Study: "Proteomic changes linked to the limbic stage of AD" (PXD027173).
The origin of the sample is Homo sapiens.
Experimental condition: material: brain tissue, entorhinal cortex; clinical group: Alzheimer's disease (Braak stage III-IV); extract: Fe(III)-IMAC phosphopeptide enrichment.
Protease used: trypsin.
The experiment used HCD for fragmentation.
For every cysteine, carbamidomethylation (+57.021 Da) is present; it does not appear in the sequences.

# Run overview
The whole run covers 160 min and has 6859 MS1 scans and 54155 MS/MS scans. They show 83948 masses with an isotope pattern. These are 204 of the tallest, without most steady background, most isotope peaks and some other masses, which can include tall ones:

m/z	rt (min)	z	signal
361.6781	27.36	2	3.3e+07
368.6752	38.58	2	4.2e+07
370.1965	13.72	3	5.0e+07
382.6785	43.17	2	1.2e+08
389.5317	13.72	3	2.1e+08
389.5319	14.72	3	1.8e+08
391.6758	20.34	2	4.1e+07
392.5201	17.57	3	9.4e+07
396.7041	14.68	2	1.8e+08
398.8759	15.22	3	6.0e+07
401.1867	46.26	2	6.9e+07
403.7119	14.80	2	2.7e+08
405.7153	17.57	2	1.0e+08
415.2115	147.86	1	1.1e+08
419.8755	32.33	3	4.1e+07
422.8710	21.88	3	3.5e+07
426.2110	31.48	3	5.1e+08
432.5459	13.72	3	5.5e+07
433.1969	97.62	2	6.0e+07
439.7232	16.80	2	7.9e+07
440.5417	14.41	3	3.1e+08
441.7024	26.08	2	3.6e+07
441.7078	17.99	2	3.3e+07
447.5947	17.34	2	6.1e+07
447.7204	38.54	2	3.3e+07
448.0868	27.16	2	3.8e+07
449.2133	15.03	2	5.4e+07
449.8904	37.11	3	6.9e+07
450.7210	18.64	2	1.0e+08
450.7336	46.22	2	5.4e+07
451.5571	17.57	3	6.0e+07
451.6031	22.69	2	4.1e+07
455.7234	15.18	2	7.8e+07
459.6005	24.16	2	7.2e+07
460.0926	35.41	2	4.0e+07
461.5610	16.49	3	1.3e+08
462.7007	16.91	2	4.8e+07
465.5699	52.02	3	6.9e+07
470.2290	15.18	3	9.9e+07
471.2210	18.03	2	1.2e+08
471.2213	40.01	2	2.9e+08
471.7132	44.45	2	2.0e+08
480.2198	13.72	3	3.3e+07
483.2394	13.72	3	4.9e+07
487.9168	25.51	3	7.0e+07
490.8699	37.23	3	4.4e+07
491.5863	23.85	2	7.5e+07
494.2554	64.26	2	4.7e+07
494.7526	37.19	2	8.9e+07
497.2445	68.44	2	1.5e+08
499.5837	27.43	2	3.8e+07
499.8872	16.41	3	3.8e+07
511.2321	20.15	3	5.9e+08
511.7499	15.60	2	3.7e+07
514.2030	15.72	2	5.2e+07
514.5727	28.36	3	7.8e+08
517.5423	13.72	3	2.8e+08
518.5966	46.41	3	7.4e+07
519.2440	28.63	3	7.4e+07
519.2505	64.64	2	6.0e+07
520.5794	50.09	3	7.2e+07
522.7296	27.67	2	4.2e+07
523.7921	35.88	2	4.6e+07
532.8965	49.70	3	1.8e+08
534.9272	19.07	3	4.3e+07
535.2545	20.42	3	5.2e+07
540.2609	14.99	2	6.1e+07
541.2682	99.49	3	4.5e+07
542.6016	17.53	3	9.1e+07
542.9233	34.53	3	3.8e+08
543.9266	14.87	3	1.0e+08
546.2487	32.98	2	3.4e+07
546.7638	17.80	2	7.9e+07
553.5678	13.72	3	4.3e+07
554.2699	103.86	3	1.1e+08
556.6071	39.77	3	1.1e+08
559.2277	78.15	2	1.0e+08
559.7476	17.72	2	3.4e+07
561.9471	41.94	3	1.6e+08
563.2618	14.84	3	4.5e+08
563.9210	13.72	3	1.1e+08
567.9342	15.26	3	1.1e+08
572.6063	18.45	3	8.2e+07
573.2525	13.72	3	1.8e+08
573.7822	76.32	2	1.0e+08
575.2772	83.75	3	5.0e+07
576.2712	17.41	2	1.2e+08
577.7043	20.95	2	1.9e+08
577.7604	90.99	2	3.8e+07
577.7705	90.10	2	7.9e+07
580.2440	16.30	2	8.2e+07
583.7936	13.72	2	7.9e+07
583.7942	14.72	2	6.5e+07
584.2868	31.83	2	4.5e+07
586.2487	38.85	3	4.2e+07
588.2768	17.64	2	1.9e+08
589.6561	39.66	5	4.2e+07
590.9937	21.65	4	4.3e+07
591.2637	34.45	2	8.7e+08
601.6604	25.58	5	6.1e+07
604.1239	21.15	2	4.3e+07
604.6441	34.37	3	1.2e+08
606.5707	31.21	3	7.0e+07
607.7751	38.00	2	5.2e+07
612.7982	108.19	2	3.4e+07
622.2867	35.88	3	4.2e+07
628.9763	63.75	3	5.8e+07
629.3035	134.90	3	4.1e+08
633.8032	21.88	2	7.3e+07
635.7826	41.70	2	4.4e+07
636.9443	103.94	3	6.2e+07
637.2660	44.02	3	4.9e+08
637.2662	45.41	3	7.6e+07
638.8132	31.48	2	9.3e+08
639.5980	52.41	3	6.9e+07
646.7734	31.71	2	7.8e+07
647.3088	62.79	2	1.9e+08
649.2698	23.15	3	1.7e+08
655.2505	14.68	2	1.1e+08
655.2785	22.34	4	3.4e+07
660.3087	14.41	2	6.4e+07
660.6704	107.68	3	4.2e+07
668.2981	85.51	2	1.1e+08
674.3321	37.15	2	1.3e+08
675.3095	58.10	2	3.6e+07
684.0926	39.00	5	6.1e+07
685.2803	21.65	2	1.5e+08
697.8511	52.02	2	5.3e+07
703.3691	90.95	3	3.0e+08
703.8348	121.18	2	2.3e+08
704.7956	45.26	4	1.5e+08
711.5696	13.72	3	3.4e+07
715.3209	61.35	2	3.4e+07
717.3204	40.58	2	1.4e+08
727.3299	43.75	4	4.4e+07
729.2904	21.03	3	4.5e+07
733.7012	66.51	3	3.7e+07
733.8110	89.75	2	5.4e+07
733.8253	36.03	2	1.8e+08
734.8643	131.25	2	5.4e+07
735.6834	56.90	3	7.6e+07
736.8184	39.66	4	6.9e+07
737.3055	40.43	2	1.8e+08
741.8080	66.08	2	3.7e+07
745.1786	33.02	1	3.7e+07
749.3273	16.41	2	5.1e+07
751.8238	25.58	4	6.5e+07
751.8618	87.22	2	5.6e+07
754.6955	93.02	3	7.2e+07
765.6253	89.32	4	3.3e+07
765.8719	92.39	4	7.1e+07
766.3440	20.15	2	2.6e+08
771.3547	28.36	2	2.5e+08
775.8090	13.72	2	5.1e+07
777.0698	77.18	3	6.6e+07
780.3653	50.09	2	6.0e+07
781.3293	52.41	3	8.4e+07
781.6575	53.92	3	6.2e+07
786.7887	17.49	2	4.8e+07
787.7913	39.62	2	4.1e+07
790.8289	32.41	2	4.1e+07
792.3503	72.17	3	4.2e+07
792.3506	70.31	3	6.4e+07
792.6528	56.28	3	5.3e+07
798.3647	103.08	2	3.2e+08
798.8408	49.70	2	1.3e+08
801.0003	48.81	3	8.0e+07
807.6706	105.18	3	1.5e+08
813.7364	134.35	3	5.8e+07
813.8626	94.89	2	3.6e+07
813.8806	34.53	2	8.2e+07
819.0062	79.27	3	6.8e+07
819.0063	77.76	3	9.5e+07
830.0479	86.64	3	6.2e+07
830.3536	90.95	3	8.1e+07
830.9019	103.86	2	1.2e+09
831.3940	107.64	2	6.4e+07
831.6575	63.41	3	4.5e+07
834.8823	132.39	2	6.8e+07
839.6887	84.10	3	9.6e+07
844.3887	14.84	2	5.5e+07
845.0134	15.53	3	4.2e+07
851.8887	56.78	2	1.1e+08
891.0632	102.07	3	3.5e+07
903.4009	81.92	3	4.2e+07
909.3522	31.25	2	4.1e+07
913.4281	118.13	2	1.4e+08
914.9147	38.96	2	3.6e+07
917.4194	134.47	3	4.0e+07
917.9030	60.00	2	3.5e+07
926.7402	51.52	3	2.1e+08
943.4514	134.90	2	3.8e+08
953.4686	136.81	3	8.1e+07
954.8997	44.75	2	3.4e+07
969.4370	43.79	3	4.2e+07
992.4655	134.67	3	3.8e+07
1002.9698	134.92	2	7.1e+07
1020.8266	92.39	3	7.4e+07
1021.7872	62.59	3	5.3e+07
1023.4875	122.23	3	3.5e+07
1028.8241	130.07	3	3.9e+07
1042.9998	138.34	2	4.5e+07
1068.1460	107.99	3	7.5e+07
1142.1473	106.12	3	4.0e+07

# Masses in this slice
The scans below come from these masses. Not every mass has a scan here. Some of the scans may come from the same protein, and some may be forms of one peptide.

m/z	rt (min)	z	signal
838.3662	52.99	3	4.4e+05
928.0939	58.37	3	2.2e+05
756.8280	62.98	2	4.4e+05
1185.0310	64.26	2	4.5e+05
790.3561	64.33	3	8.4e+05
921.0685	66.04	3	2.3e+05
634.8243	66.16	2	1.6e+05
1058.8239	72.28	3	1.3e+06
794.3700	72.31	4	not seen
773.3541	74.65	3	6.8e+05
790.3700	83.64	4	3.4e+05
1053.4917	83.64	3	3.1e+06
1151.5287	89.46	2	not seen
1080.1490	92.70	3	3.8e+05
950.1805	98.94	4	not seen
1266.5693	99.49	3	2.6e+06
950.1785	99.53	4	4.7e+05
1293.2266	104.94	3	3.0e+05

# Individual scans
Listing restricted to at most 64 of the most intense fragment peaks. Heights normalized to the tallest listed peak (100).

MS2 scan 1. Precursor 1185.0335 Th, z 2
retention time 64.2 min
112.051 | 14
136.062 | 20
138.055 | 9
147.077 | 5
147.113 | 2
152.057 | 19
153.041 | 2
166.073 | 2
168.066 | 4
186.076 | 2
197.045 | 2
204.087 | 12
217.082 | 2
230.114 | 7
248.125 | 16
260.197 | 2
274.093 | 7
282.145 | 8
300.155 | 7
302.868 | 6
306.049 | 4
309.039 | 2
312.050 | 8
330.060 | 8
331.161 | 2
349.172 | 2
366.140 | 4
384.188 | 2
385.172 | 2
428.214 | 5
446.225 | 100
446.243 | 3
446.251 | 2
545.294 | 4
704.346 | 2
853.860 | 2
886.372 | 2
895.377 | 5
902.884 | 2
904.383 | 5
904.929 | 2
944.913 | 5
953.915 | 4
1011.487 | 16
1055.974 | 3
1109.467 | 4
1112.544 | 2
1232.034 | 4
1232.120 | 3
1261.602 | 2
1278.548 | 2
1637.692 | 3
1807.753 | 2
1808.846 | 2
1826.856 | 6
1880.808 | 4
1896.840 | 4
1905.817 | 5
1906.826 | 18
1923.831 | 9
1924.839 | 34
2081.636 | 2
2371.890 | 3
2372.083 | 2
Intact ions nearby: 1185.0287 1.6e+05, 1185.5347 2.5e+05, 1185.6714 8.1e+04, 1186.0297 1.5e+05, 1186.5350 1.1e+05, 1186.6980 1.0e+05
Proposed sequence: SATPATDGRAT(ph)PATEESTVPTTQ (confidence 40%); alternatively SAT(ph)PATDGRATPATEESTVPTTQ (confidence 30%); alternatively S(ph)ATPATDGRATPATEESTVPTTQ (confidence 15%)
Positional isomers that this scan does not fully resolve.
From: CaM kinase-like vesicle-associated protein (CAMKV, Q8NCB2)
Assigned peaks for the leading candidate: y1 (147.077); internal TD (217.082); y2-18 (230.114); y2 (248.125); internal PTT-18 (282.145); internal PTT (300.155); y3-18 (331.161); y3 (349.172); internal PATD (385.172); b5 (428.214); y4 (446.225); y5 (545.294); b19-17^2+ (953.915); b11-98 (1011.487); b11 (1109.467); b18-17 (1807.753); b19-18 (1905.817); b19 (1923.831)

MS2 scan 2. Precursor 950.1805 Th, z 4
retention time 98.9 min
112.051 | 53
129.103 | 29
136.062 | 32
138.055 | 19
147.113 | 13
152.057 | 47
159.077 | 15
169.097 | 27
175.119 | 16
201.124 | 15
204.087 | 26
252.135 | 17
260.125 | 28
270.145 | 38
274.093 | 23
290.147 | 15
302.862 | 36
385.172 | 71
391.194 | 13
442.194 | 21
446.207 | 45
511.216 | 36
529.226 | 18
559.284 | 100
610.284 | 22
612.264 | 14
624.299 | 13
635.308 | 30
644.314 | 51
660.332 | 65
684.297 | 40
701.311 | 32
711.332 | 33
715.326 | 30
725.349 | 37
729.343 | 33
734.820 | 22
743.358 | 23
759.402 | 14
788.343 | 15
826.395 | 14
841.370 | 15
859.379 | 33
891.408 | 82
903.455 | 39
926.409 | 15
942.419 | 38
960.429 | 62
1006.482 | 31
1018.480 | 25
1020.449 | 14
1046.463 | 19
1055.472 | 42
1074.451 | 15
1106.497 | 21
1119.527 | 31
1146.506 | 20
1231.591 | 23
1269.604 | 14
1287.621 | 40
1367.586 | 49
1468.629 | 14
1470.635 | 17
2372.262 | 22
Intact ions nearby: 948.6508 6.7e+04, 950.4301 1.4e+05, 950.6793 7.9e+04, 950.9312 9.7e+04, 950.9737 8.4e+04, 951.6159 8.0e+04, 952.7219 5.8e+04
Proposed sequence: SATPATDGSATPATDGSVTPATDGSIT(ph)PATDGSVTPATDR (confidence 45%); alternatively SATPATDGSATPATDGSVTPATDGSITPAT(ph)DGSVTPATDR (confidence 40%)
Positional isomers that this scan does not fully resolve.
From: CaM kinase-like vesicle-associated protein (CAMKV, Q8NCB2)
Assigned peaks for the leading candidate: b2 (159.077); internal PA (169.097); y1 (175.119); internal VT (201.124); internal ATP-18 (252.135); b3 (260.125); internal ATP (270.145); y2 (290.147); internal PATD (385.172); y3 (391.194); internal PATDG (442.194); internal PATDGS (529.226); y5 (559.284); y13-18^2+ (635.308); y13^2+ (644.314); y6 (660.332); b8 (701.311); y14^2+ (734.820); y7 (759.402); b9 (788.343); b10-18 (841.370); b10 (859.379); y9 (903.455); b11-18 (942.419); b11 (960.429); y21-98^2+ (1006.482); y10 (1018.480); y21-18^2+ (1046.463); y21^2+ (1055.472); y11 (1119.527); y13-18 (1269.604); y13 (1287.621); y14 (1468.629); b17-18 (1470.635)

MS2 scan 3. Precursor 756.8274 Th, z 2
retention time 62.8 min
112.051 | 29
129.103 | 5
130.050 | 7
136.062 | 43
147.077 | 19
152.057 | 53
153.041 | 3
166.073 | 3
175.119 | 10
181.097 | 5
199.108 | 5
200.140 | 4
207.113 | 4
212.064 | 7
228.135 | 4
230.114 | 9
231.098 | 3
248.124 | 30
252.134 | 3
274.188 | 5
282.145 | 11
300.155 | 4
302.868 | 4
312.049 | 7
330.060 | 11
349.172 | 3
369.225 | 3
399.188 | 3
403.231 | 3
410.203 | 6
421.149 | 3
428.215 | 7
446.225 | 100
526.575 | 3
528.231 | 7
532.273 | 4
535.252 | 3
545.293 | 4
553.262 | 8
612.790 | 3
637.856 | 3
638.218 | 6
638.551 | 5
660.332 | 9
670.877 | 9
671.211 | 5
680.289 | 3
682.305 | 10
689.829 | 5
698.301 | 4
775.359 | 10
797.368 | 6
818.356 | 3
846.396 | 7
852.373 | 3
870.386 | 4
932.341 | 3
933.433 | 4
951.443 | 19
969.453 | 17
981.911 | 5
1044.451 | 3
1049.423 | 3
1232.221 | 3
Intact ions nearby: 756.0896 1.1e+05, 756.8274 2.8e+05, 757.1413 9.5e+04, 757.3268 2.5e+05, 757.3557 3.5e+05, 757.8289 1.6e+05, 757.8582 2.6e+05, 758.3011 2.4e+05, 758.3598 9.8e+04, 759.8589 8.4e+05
Proposed sequence: AT(ph)PATEESTVPTTQ (confidence 75%); alternatively ATPATEES(ph)TVPTTQ (confidence 10%); alternatively ATPAT(ph)EESTVPTTQ (confidence 5%)
Positional isomers that this scan does not fully resolve.
From: CaM kinase-like vesicle-associated protein (CAMKV, Q8NCB2)
Assigned peaks for the leading candidate: y1-17 (130.050); y1 (147.077); y2-18 (230.114); y2-17 (231.098); y2 (248.124); b3-98 (252.134); internal PTT-18 (282.145); internal PTT (300.155); y3 (349.172); internal PATE (399.188); b4 (421.149); y4-18 (428.215); y4 (446.225); internal PATEE (528.231); y5 (545.293); b6-98 (553.262); b7-98 (682.305); b9-98 (870.386); b10-98 (969.453); b10-18 (1049.423)

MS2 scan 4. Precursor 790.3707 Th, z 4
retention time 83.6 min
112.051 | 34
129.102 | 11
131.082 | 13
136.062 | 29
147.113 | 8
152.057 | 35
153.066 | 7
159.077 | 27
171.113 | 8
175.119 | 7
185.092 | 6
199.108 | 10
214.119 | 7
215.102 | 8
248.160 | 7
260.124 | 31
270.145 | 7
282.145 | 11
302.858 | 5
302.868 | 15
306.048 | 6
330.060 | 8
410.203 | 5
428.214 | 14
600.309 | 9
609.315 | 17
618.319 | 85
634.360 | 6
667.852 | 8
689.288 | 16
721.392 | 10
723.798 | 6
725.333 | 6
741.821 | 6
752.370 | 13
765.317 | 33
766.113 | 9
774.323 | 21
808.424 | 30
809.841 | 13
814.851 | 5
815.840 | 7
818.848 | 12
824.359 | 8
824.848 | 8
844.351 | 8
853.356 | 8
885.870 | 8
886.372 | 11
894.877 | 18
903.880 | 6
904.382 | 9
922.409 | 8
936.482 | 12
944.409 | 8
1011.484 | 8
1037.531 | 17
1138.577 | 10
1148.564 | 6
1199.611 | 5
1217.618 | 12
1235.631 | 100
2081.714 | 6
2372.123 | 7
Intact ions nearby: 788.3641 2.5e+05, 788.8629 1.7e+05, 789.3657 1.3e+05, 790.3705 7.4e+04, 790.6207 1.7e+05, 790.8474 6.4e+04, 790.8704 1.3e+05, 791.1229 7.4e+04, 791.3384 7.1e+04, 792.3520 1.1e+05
Proposed sequence: SATPATDGRAT(ph)PATEESTVPTTQSSAMLATK (confidence 85%); alternatively SATPATDGRATPAT(ph)EESTVPTTQSSAMLATK (confidence 5%); alternatively SATPAT(ph)DGRATPATEESTVPTTQSSAMLATK (confidence 5%)
Positional isomers that this scan does not fully resolve.
From: CaM kinase-like vesicle-associated protein (CAMKV, Q8NCB2)
Assigned peaks for the leading candidate: y1-18 (129.102); a2 (131.082); y1 (147.113); b2 (159.077); internal TP-28 (171.113); internal TP (199.108); y2 (248.160); b3 (260.124); internal ATP (270.145); b5-18 (410.203); b5 (428.214); y12-18^2+ (609.315); y12^2+ (618.319); y6 (634.360); y13^2+ (667.852); y7 (721.392); y8 (808.424); b16-18^2+ (809.841); b16^2+ (818.848); b17-18^2+ (853.356); b18-18^2+ (903.880); b18-17^2+ (904.382); y9 (936.482); b11-98 (1011.484); y10 (1037.531); y11 (1138.577); y12-18 (1217.618); y12 (1235.631)

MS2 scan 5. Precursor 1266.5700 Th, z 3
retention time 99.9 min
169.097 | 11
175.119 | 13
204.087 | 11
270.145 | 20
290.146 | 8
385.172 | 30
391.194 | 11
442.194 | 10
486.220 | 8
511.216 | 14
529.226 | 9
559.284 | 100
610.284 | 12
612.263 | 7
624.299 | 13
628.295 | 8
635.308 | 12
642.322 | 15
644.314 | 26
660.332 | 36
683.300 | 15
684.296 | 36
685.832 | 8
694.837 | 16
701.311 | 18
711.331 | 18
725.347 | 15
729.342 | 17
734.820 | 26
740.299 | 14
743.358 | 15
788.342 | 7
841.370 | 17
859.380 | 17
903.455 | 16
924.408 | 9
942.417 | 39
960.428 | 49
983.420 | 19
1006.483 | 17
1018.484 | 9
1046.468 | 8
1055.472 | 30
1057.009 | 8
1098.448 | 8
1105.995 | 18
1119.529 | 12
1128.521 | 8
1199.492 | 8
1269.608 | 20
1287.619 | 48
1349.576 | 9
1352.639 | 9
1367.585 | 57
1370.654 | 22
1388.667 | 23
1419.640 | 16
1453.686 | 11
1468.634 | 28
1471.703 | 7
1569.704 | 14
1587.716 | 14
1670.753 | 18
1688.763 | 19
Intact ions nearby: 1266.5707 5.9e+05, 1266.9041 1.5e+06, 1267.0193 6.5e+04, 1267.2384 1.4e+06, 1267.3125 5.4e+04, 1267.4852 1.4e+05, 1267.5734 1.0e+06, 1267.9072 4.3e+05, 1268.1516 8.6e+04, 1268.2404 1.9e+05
Proposed sequence: SATPATDGSATPATDGSVTPATDGSITPATDGSVT(ph)PATDR (confidence 85%)
From: CaM kinase-like vesicle-associated protein (CAMKV, Q8NCB2)
Assigned peaks: internal PA (169.097); y1 (175.119); internal ATP (270.145); y2 (290.146); internal PATD (385.172); y3 (391.194); internal PATDG (442.194); internal PATDGS (529.226); y5 (559.284); y13-98^2+ (635.308); y6-98 (642.322); b8-18 (683.300); y13^2+ (684.296); y14-98^2+ (685.832); b8 (701.311); y14^2+ (734.820); y6 (740.299); b9 (788.342); b10-18 (841.370); b10 (859.380); b11-18 (942.417); b11 (960.428); y9 (983.420); y21-98^2+ (1006.483); y21-18^2+ (1046.468); y21^2+ (1055.472); y22-98^2+ (1057.009); y10 (1098.448); y22^2+ (1105.995); b13 (1128.521); y11 (1199.492); y13-98 (1269.608); y13-18 (1349.576); y13 (1367.585); y14-98 (1370.654); y29^2+ (1419.640); y14 (1468.634); b18-18 (1569.704); b18 (1587.716); b19-18 (1670.753); b19 (1688.763)

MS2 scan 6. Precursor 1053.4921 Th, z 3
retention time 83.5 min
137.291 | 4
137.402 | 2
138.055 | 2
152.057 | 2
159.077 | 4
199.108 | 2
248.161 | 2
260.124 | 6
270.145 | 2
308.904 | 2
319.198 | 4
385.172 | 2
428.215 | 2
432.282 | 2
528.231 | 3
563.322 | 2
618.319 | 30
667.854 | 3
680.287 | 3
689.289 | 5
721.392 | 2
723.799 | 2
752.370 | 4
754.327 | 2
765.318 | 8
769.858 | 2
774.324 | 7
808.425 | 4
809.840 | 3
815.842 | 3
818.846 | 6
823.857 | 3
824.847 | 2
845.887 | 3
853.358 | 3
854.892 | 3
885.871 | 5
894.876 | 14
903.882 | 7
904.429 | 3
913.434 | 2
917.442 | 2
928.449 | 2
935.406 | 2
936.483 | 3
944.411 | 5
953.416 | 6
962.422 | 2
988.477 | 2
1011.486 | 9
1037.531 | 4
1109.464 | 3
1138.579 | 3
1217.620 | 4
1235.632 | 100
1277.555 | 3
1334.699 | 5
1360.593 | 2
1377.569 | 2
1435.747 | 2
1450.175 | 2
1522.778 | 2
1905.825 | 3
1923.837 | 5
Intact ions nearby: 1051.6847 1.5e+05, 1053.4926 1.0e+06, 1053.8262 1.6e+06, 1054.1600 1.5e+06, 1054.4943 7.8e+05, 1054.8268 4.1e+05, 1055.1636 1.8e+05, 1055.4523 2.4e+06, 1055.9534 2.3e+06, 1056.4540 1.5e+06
The same neutral mass as scan 4, at another charge and at about the same time. Shared peaks include that scan's y7, y8, y9, y10, y11, y12, y12^2+ and y13^2+.
Proposed sequence: SATPATDGRAT(ph)PATEESTVPTTQSSAMLATK (confidence 95%)
From: CaM kinase-like vesicle-associated protein (CAMKV, Q8NCB2)
Assigned peaks: b2 (159.077); internal TP (199.108); y2 (248.161); b3 (260.124); internal ATP (270.145); y3 (319.198); internal PATD (385.172); b5 (428.215); y4 (432.282); internal PATEE (528.231); y5 (563.322); y12^2+ (618.319); y13^2+ (667.854); y7 (721.392); b15^2+ (754.327); b16-98^2+ (769.858); y8 (808.425); b16-18^2+ (809.840); b16^2+ (818.846); b17-18^2+ (853.358); b18-18^2+ (903.882); b19-98^2+ (913.434); b10 (928.449); y9 (936.483); b19-18^2+ (953.416); b19^2+ (962.422); b11-98 (1011.486); y10 (1037.531); b11 (1109.464); y11 (1138.579); y12-18 (1217.620); y12 (1235.632); b13 (1277.555); y13 (1334.699); b14-18 (1360.593); y14 (1435.747); y28^2+ (1450.175); y15 (1522.778); b19-18 (1905.825); b19 (1923.837)

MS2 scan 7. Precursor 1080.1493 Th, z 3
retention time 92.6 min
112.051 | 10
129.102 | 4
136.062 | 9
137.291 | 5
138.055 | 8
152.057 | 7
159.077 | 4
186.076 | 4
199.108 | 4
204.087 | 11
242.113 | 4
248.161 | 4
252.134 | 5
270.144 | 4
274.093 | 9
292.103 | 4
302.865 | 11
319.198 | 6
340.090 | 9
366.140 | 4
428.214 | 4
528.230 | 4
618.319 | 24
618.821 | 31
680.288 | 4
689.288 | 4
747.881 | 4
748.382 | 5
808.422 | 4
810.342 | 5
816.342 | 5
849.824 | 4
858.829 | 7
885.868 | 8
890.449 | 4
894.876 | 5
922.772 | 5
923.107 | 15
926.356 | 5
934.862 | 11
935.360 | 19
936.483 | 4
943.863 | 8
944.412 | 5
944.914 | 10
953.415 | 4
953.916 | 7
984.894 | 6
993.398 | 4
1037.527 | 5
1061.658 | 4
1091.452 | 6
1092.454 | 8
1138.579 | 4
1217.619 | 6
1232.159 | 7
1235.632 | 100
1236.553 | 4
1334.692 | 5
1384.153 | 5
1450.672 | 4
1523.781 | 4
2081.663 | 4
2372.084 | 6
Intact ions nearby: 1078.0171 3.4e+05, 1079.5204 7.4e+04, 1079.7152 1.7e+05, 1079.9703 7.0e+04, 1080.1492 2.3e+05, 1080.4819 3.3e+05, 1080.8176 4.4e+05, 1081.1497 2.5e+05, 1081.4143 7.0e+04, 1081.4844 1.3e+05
Compared with scan 6, the neutral mass is about 79.97 Da heavier. Shared peaks include scan 6's y3, y8, y9, y10, y11, y12, y12^2+ and y13. Moved by the same mass, divided by the ion's charge: scan 6's b3 to 340.090, b16^2+ to 858.829.
Proposed sequence: SAT(ph)PATDGRAT(ph)PATEESTVPTTQSSAMLATK (confidence 55%); alternatively SATPAT(ph)DGRAT(ph)PATEESTVPTTQSSAMLATK (confidence 15%); alternatively SAT(ph)PAT(ph)DGRATPATEESTVPTTQSSAMLATK (confidence 5%); alternatively S(ph)ATPATDGRAT(ph)PATEESTVPTTQSSAMLATK (confidence 5%)
Positional isomers that this scan does not fully resolve.
From: CaM kinase-like vesicle-associated protein (CAMKV, Q8NCB2), if the peptide is right
Assigned peaks for the leading candidate: y1-18 (129.102); b2 (159.077); internal PT (199.108); b3-98 (242.113); y2 (248.161); internal PAT-18 (252.134); internal PAT (270.144); y3 (319.198); b3 (340.090); internal PTTQ (428.214); internal PATEE (528.230); y12^2+ (618.319); y12^2+ isotope (618.821); y8 (808.422); b16-18^2+ (849.824); b16^2+ (858.829); y9 (936.483); b18-18^2+ (943.863); b19-98^2+ (953.415); b19-98^2+ isotope (953.916); b19-18^2+ (993.398); y10 (1037.527); b11-98 (1091.452); b21-18^2+ (1092.454); y11 (1138.579); y12-18 (1217.619); y12 (1235.632); y13 (1334.692)

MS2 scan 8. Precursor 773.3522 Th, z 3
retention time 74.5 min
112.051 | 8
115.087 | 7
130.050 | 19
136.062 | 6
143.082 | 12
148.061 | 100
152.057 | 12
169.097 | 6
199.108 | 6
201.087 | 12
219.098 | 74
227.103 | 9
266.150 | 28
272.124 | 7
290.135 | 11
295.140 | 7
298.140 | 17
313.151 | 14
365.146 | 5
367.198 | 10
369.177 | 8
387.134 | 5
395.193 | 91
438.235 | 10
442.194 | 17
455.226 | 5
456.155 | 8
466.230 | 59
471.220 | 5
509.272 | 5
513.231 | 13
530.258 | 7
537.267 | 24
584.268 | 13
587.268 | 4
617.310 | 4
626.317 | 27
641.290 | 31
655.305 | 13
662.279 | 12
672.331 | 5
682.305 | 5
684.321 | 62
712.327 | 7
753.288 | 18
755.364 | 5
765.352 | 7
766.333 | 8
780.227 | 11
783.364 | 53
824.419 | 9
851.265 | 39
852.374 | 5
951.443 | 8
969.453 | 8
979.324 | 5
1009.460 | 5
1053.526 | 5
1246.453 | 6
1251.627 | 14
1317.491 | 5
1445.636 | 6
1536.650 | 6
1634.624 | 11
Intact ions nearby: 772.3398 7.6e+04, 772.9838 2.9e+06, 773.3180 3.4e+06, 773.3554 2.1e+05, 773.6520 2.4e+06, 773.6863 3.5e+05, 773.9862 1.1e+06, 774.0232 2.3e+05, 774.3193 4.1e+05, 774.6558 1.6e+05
Proposed sequence: AT(ph)PATEESTVPTTQSSAM(ox)LATK (confidence 35%); alternatively ATPAT(ph)EESTVPTTQSSAM(ox)LATK (confidence 10%); alternatively ATPATEES(ph)TVPTTQSSAM(ox)LATK (confidence 10%); alternatively ATPATEEST(ph)VPTTQSSAM(ox)LATK (confidence 5%)
Positional isomers that this scan does not fully resolve.
From: CaM kinase-like vesicle-associated protein (CAMKV, Q8NCB2), if the peptide is right
Assigned peaks for the leading candidate: y12-18^2+ (617.310); y12^2+ (626.317); b7-98 (682.305); y8 (824.419); b10-98 (969.453); y10 (1053.526); y12 (1251.627)

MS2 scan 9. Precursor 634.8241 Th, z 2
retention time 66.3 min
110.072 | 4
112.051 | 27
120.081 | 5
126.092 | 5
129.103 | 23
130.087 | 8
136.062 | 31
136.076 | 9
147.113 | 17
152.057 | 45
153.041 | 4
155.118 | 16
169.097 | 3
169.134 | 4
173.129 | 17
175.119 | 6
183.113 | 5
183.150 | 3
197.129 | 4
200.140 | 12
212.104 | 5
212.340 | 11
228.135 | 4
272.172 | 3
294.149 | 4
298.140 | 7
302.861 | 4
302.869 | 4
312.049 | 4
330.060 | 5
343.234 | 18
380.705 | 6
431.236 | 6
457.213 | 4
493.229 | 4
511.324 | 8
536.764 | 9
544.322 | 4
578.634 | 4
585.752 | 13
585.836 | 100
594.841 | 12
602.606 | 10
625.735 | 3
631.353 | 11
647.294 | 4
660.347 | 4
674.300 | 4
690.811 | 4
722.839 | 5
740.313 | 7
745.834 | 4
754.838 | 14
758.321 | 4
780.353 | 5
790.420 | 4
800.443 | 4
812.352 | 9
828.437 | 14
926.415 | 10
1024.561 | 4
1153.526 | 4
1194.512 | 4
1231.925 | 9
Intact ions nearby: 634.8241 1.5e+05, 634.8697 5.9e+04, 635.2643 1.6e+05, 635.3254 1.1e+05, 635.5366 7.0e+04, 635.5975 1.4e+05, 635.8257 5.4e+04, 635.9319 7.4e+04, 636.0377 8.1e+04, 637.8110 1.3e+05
Proposed sequence: RYS(ph)ASLPAPVK (confidence 60%); alternatively RYSAS(ph)LPAPVK (confidence 30%)
Positional isomers that this scan does not fully resolve.
From: Tetratricopeptide repeat protein 39B (TTC39B, Q5VTQ0)
Assigned peaks for the leading candidate: y1-18 (129.103); y1-17 (130.087); Imm-Y (136.076); y1 (147.113); y3 (343.234); y5 (511.324); parent-98^2+ (585.836); b6-98 (660.347); b6-18 (740.313); b6 (758.321); b8-98 (828.437); b8 (926.415); b10-98 (1024.561)

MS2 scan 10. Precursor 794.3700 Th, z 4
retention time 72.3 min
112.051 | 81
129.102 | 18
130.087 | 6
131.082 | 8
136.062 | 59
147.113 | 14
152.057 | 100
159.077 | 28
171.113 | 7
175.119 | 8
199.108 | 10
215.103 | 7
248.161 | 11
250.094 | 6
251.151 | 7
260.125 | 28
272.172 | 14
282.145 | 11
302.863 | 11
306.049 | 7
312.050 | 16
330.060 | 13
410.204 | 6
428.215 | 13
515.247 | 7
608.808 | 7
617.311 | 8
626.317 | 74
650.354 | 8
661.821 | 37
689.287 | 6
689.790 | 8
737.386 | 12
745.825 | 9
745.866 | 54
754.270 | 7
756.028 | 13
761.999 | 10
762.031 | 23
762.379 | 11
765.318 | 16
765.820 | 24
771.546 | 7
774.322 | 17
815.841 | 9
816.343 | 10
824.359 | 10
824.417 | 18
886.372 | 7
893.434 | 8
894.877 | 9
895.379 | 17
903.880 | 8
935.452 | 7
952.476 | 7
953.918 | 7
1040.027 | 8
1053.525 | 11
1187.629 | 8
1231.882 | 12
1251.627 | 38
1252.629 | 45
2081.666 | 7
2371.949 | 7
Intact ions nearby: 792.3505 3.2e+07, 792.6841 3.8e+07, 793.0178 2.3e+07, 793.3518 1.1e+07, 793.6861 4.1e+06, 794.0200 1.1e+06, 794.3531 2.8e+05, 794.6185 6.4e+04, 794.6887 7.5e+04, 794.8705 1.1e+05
Against scan 6, this peptide measures about 16.00 Da heavier. Shared peaks include scan 6's b2, b3, b5 and y2. Moved by the same mass: that scan's y7 to 737.386, y8 to 824.417, y9 to 952.476, y10 to 1053.525, y12 to 1251.627.
Proposed sequence: SATPATDGRAT(ph)PATEESTVPTTQSSAM(ox)LATK (confidence 70%); alternatively SATPATDGRATPATEES(ph)TVPTTQSSAM(ox)LATK (confidence 10%); alternatively SATPATDGRATPAT(ph)EESTVPTTQSSAM(ox)LATK (confidence 5%)
Positional isomers that this scan does not fully resolve.
From: CaM kinase-like vesicle-associated protein (CAMKV, Q8NCB2)
Assigned peaks for the leading candidate: y1-18 (129.102); y1-17 (130.087); a2 (131.082); y1 (147.113); b2 (159.077); y2 (248.161); b3 (260.125); b5-18 (410.204); b5 (428.215); internal PTTQS (515.247); y12-18^2+ (617.311); y12^2+ (626.317); y6 (650.354); y7 (737.386); y8 (824.417); b18-18^2+ (903.880); y9-17 (935.452); y9 (952.476); y10 (1053.525); y12-64 (1187.629); y12 (1251.627); y12 isotope (1252.629)

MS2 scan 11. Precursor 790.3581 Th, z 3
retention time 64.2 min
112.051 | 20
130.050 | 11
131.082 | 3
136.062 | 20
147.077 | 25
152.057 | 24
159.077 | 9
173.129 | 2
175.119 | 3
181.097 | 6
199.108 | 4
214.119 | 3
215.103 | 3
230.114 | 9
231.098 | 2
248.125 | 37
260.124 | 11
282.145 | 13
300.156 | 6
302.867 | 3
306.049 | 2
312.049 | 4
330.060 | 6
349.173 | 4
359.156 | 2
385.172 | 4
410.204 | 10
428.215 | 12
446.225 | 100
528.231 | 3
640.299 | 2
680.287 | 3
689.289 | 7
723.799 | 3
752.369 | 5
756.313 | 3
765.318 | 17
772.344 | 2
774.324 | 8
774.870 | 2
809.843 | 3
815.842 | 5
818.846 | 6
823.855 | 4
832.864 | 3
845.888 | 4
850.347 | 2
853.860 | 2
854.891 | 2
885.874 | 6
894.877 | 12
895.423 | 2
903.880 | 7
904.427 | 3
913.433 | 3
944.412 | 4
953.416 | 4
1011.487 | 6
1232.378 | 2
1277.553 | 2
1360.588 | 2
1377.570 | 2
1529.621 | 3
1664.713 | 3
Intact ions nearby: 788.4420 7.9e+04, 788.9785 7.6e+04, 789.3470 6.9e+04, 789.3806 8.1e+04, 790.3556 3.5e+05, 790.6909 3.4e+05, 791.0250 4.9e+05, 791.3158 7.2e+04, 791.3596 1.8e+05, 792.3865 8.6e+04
Relative to scan 4, this peptide measures about 789.40 Da lighter. Shared peaks include scan 4's b2, b3, b5 and b16^2+. Moved by the same mass: scan 4's y9 to 147.077 (y1 here), y10 to 248.125 (y2 here), y11 to 349.173 (y3 here), y12 to 446.225 (y4 here).
Proposed sequence: SATPATDGRAT(ph)PATEESTVPTTQ (confidence 80%)
From: CaM kinase-like vesicle-associated protein (CAMKV, Q8NCB2), if the peptide is right
Assigned peaks: y1-17 (130.050); a2 (131.082); y1 (147.077); b2 (159.077); internal TP-18 (181.097); internal TP (199.108); y2-18 (230.114); y2-17 (231.098); y2 (248.125); b3 (260.124); internal PTT-18 (282.145); internal PTT (300.156); y3 (349.173); internal PATD (385.172); b5-18 (410.204); b5 (428.215); y4 (446.225); internal PATEE (528.231); b16-18^2+ (809.843); b16^2+ (818.846); b18-18^2+ (903.880); b19-98^2+ (913.433); b19-18^2+ (953.416); b11-98 (1011.487); b13 (1277.553); b14-18 (1360.588)

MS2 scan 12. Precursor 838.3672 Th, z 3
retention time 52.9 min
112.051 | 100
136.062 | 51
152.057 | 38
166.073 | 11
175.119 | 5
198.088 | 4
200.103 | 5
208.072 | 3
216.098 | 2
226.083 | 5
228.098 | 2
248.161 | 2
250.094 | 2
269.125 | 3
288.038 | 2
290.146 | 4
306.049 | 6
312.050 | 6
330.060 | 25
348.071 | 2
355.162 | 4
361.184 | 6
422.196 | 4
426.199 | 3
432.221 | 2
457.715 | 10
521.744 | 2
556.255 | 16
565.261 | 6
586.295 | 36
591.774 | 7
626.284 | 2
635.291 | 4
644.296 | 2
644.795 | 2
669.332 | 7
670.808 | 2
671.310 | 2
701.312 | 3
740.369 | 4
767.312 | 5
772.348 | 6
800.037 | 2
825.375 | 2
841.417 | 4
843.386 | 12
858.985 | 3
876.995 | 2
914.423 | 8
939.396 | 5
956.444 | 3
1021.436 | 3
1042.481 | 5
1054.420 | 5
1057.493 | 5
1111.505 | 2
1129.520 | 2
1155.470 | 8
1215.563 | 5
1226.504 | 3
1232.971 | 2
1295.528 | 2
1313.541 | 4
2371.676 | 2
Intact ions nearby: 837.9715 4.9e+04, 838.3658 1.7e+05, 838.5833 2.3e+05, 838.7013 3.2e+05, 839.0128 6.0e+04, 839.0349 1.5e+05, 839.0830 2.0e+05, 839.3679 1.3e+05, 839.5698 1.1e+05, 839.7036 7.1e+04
Proposed sequence: APEQSSTAAAQSASATDTAT(ph)PGAADR (confidence 99%)
From: a variant or close relative of CaM kinase-like vesicle-associated protein (CAMKV, Q8NCB2)
Assigned peaks: y1 (175.119); internal GAA (200.103); y2 (290.146); internal PEQ (355.162); y3 (361.184); b4 (426.199); y4 (432.221); y6 (586.295); y7-98 (669.332); b7 (701.312); y8-98 (740.369); y7 (767.312); b8 (772.348); b9-18 (825.375); y9-98 (841.417); b9 (843.386); b10 (914.423); y9 (939.396); y10-98 (956.444); b11 (1042.481); y10 (1054.420); y11-98 (1057.493); b12-18 (1111.505); b12 (1129.520); y11 (1155.470); y13-98 (1215.563); y12 (1226.504); y13-18 (1295.528); y13 (1313.541)

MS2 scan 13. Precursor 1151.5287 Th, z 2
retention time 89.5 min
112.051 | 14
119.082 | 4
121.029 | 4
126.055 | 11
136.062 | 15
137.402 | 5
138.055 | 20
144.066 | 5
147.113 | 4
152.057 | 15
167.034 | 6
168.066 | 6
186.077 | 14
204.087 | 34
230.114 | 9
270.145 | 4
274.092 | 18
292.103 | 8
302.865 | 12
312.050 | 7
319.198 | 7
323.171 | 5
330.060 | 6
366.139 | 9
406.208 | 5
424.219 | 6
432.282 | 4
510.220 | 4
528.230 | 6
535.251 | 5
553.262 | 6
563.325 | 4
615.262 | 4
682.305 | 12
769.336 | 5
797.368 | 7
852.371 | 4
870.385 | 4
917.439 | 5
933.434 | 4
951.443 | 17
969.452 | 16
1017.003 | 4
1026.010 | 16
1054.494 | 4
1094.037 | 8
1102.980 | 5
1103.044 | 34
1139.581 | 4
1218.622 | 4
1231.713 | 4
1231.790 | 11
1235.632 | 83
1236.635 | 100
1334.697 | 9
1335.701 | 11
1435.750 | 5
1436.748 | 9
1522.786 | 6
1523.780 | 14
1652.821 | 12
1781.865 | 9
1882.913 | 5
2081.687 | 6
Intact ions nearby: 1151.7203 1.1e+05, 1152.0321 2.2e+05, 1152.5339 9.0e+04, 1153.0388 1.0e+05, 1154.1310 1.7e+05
Compared with scan 6, the neutral mass is about 856.41 Da lighter. Recurring here: that scan's y3, y4, y5, y12, y13, y14 and y15.
Proposed sequence: ATPAT(ph)EESTVPTTQSSAMLATK (confidence 65%); alternatively AT(ph)PATEESTVPTTQSSAMLATK (confidence 30%)
Positional isomers that this scan does not fully resolve.
From: CaM kinase-like vesicle-associated protein (CAMKV, Q8NCB2)
Assigned peaks for the leading candidate: y1 (147.113); b3 (270.145); y3 (319.198); b4-18 (323.171); b5-98 (424.219); y4 (432.282); b6-98 (553.262); y5 (563.325); b7-98 (682.305); b8-98 (769.336); b9-98 (870.385); b10-98 (969.452); y12 (1235.632); y12 isotope (1236.635); y13 (1334.697); y13 isotope (1335.701); y14 (1435.750); y15 (1522.786)

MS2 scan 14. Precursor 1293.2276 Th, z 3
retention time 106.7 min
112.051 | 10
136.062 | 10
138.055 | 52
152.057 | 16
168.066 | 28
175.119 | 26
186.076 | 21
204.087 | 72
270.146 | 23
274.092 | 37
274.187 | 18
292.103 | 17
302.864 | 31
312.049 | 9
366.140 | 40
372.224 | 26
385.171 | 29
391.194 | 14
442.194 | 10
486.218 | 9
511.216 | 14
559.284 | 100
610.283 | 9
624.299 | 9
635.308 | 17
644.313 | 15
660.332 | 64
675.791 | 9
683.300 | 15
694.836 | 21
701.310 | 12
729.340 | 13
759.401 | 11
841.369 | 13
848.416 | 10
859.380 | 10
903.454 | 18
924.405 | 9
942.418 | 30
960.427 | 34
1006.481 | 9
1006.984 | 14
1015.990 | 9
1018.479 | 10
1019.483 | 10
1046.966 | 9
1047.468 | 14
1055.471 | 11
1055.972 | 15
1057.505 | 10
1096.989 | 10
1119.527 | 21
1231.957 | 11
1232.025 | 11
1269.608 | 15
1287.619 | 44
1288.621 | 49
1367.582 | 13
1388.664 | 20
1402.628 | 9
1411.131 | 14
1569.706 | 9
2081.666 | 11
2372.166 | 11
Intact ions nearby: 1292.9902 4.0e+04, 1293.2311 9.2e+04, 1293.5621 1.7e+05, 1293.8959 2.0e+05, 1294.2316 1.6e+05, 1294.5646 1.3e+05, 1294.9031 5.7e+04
Relative to scan 5, the neutral mass is about 79.97 Da heavier. The peaks in common include scan 5's b8, b10, b11, y1, y3, y5 and y21^2+.
Proposed sequence: SATPATDGSATPATDGSVT(ph)PATDGS(ph)ITPATDGSVTPATDR (confidence 55%); alternatively SATPATDGSATPATDGSVT(ph)PAT(ph)DGSITPATDGSVTPATDR (confidence 25%)
Positional isomers that this scan does not fully resolve.
From: CaM kinase-like vesicle-associated protein (CAMKV, Q8NCB2), if the peptide is right
Assigned peaks for the leading candidate: y1 (175.119); internal ATP (270.146); internal PATD (385.171); y3 (391.194); internal PATDG (442.194); y5 (559.284); y13-18^2+ (635.308); y13^2+ (644.313); y6 (660.332); b8-18 (683.300); y14^2+ (694.836); b8 (701.310); y7 (759.401); b10-18 (841.369); b10 (859.380); y9 (903.454); b11-18 (942.418); b11 (960.427); y21-98^2+ (1006.481); y21-98^2+ isotope (1006.984); y10 (1018.479); y10 isotope (1019.483); y21-17^2+ (1046.966); y21-17^2+ isotope (1047.468); y21^2+ (1055.471); y21^2+ isotope (1055.972); y22-98^2+ (1096.989); y11 (1119.527); y13-18 (1269.608); y13 (1287.619); y13 isotope (1288.621); y14 (1388.664); b18-18 (1569.706)

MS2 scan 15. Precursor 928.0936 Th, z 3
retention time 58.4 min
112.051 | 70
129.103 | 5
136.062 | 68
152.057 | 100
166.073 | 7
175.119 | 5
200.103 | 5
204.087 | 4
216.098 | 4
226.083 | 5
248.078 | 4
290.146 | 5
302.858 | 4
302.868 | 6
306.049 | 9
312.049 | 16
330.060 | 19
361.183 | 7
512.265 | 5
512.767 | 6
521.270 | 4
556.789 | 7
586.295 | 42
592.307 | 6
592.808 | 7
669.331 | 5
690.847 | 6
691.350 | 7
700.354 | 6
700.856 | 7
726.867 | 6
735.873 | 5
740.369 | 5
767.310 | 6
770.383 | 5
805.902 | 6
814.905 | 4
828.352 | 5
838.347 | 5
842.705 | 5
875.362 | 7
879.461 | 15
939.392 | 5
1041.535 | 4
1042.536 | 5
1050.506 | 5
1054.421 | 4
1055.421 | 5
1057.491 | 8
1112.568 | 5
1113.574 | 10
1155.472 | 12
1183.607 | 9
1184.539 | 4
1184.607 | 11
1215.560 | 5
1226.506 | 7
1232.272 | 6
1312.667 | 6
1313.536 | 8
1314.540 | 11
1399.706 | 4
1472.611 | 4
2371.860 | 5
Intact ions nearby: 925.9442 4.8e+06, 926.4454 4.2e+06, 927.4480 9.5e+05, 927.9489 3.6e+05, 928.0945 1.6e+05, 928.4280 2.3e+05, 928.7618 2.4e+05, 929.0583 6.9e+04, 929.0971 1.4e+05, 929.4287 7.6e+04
Relative to scan 12, the neutral mass is about 269.18 Da heavier. The peaks in common include scan 12's y3, y6, y7, y9, y10, y11, y12 and y13. Shifted by that mass: that scan's b8 to 1041.535 (b10 here), b9 to 1112.568 (b11 here), b10 to 1183.607 (b12 here).
Proposed sequence: LRAPEQSSTAAAQSASATDTAT(ph)PGAADR (confidence 99%)
From: a variant or close relative of CaM kinase-like vesicle-associated protein (CAMKV, Q8NCB2)
Assigned peaks: y1 (175.119); internal GAA (200.103); y2 (290.146); y3 (361.183); b10-18^2+ (512.265); b10-18^2+ isotope (512.767); b10^2+ (521.270); b11^2+ (556.789); y6 (586.295); b12^2+ (592.307); b12^2+ isotope (592.808); y7-98 (669.331); b14-18^2+ (690.847); b14-18^2+ isotope (691.350); y8-98 (740.369); y7 (767.310); y8 (838.347); y9 (939.392); b10 (1041.535); b10 isotope (1042.536); y10 (1054.421); y10 isotope (1055.421); y11-98 (1057.491); b11 (1112.568); y11 (1155.472); b12 (1183.607); b12 isotope (1184.607); y13-98 (1215.560); y12 (1226.506); y13 (1313.536); y13 isotope (1314.540)

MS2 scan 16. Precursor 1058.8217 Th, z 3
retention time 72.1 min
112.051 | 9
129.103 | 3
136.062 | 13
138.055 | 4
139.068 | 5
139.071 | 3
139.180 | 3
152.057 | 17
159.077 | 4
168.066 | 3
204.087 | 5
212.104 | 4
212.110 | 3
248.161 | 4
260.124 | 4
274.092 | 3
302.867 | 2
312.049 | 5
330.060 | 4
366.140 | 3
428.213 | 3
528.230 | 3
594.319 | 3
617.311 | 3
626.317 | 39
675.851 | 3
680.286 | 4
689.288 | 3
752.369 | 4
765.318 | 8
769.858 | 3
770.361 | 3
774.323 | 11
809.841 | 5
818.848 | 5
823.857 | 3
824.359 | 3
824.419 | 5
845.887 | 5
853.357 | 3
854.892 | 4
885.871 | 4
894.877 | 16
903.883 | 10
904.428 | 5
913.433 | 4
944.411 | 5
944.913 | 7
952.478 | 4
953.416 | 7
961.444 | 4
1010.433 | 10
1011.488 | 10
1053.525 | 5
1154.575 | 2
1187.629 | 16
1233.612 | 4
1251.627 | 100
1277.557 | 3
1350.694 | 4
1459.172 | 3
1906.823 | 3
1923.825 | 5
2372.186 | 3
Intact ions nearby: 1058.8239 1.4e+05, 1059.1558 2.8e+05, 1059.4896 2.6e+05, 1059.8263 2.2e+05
Relative to scan 6, this peptide measures about 15.99 Da heavier. Recurring here: scan 6's b2, b3, b5, b13, b16^2+, b19 and y2. Shifted by that mass: that scan's y8 to 824.419, y9 to 952.478, y10 to 1053.525, y11 to 1154.575, y12 to 1251.627.
Proposed sequence: SATPATDGRAT(ph)PATEESTVPTTQSSAM(ox)LATK (confidence 75%); alternatively SATPAT(ph)DGRATPATEESTVPTTQSSAM(ox)LATK (confidence 10%)
Positional isomers that this scan does not fully resolve.
From: CaM kinase-like vesicle-associated protein (CAMKV, Q8NCB2)
Assigned peaks for the leading candidate: y1-18 (129.103); b2 (159.077); y2 (248.161); b3 (260.124); b5 (428.213); internal PATEE (528.230); y12-64^2+ (594.319); y12-18^2+ (617.311); y12^2+ (626.317); y13^2+ (675.851); b16-98^2+ (769.858); b16-98^2+ isotope (770.361); b16-18^2+ (809.841); b16^2+ (818.848); y8 (824.419); b17-18^2+ (853.357); b18-18^2+ (903.883); b19-98^2+ (913.433); y9 (952.478); b19-18^2+ (953.416); b11-98 (1011.488); y10 (1053.525); y11 (1154.575); y12-64 (1187.629); y12-18 (1233.612); y12 (1251.627); b13 (1277.557); y13 (1350.694); b19-17 (1906.823); b19 (1923.825)

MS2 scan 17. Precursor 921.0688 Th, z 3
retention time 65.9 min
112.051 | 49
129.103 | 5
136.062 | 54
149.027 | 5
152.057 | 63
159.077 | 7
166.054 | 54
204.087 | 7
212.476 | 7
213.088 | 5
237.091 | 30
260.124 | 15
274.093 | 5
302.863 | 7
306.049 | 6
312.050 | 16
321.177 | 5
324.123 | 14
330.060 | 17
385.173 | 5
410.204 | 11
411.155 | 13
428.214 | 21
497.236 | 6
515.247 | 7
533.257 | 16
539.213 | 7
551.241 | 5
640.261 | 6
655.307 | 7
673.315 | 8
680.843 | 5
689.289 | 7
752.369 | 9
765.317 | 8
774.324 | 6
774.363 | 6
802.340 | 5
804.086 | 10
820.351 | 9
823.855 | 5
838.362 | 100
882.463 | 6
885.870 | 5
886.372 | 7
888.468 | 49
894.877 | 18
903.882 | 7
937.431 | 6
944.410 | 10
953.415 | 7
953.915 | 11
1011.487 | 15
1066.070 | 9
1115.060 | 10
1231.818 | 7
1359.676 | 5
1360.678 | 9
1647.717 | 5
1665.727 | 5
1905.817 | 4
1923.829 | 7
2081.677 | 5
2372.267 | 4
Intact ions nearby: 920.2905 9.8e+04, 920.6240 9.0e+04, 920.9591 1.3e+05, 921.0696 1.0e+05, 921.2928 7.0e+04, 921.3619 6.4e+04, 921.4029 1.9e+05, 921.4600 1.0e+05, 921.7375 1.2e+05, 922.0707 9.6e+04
Against scan 4, the neutral mass is about 397.27 Da lighter. Shared peaks include that scan's b2, b3 and b5. Shifted by that mass: scan 4's y6 to 237.091 (y2 here), y7 to 324.123 (y3 here), y8 to 411.155 (y4 here), y9 to 539.213 (y5 here), y10 to 640.261 (y6 here).
Proposed sequence: SATPATDGRAT(ph)PATEESTVPTTQSSAM(ox) (confidence 60%); alternatively SATPATDGRATPATEES(ph)TVPTTQSSAM(ox) (confidence 15%); alternatively SATPATDGRATPAT(ph)EESTVPTTQSSAM(ox) (confidence 10%)
Positional isomers that this scan does not fully resolve.
From: CaM kinase-like vesicle-associated protein (CAMKV, Q8NCB2)
Assigned peaks for the leading candidate: b2 (159.077); y1 (166.054); y2 (237.091); b3 (260.124); y3 (324.123); internal PATD (385.173); b5-18 (410.204); y4 (411.155); b5 (428.214); internal PTTQS (515.247); y5 (539.213); y6 (640.261); y8-64 (774.363); y8-18 (820.351); y8 (838.362); b18-18^2+ (903.882); y9 (937.431); b19-18^2+ (953.415); b19-17^2+ (953.915); b11-98 (1011.487); b19-18 (1905.817); b19 (1923.829)

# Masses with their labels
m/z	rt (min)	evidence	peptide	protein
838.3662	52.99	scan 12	APEQSSTAAAQSASATDTAT(ph)PGAADR	a variant or close relative of CAMKV
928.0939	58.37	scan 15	LRAPEQSSTAAAQSASATDTAT(ph)PGAADR	a variant or close relative of CAMKV
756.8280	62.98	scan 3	AT(ph)PATEESTVPTTQ (site uncertain)	CAMKV
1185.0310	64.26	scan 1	SATPATDGRAT(ph)PATEESTVPTTQ (site uncertain)	CAMKV
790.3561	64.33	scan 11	SATPATDGRAT(ph)PATEESTVPTTQ (uncertain)	CAMKV, if the peptide is right
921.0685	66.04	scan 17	SATPATDGRAT(ph)PATEESTVPTTQSSAM(ox) (site uncertain)	CAMKV
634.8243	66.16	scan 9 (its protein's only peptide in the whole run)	RYS(ph)ASLPAPVK (site uncertain)	TTC39B (rests on one peptide)
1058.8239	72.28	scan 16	SATPATDGRAT(ph)PATEESTVPTTQSSAM(ox)LATK (site uncertain)	CAMKV
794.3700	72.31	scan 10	SATPATDGRAT(ph)PATEESTVPTTQSSAM(ox)LATK (site uncertain)	CAMKV
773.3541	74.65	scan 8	AT(ph)PATEESTVPTTQSSAM(ox)LATK (only a guess)	CAMKV, if the peptide is right
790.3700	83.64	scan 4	SATPATDGRAT(ph)PATEESTVPTTQSSAMLATK (site uncertain)	CAMKV
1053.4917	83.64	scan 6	SATPATDGRAT(ph)PATEESTVPTTQSSAMLATK	CAMKV
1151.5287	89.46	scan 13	ATPAT(ph)EESTVPTTQSSAMLATK (site uncertain)	CAMKV
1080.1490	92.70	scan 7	SAT(ph)PATDGRAT(ph)PATEESTVPTTQSSAMLATK (uncertain)	CAMKV, if the peptide is right
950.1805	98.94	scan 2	SATPATDGSATPATDGSVTPATDGSIT(ph)PATDGSVTPATDR (site uncertain)	CAMKV
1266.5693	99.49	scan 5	SATPATDGSATPATDGSVTPATDGSITPATDGSVT(ph)PATDR	CAMKV
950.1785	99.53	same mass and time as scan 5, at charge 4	SATPATDGSATPATDGSVTPATDGSITPATDGSVT(ph)PATDR	CAMKV
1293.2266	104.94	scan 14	SATPATDGSATPATDGSVT(ph)PATDGS(ph)ITPATDGSVTPATDR (uncertain)	CAMKV, if the peptide is right

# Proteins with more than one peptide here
- Scans 1, 2, 3, 4, 5, 6, 10, 12, 13, 15, 16 and 17: 8 peptides of CaM kinase-like vesicle-associated protein (CAMKV, Q8NCB2) or of its close relatives. Scans 7, 8, 11 and 14 may belong here too.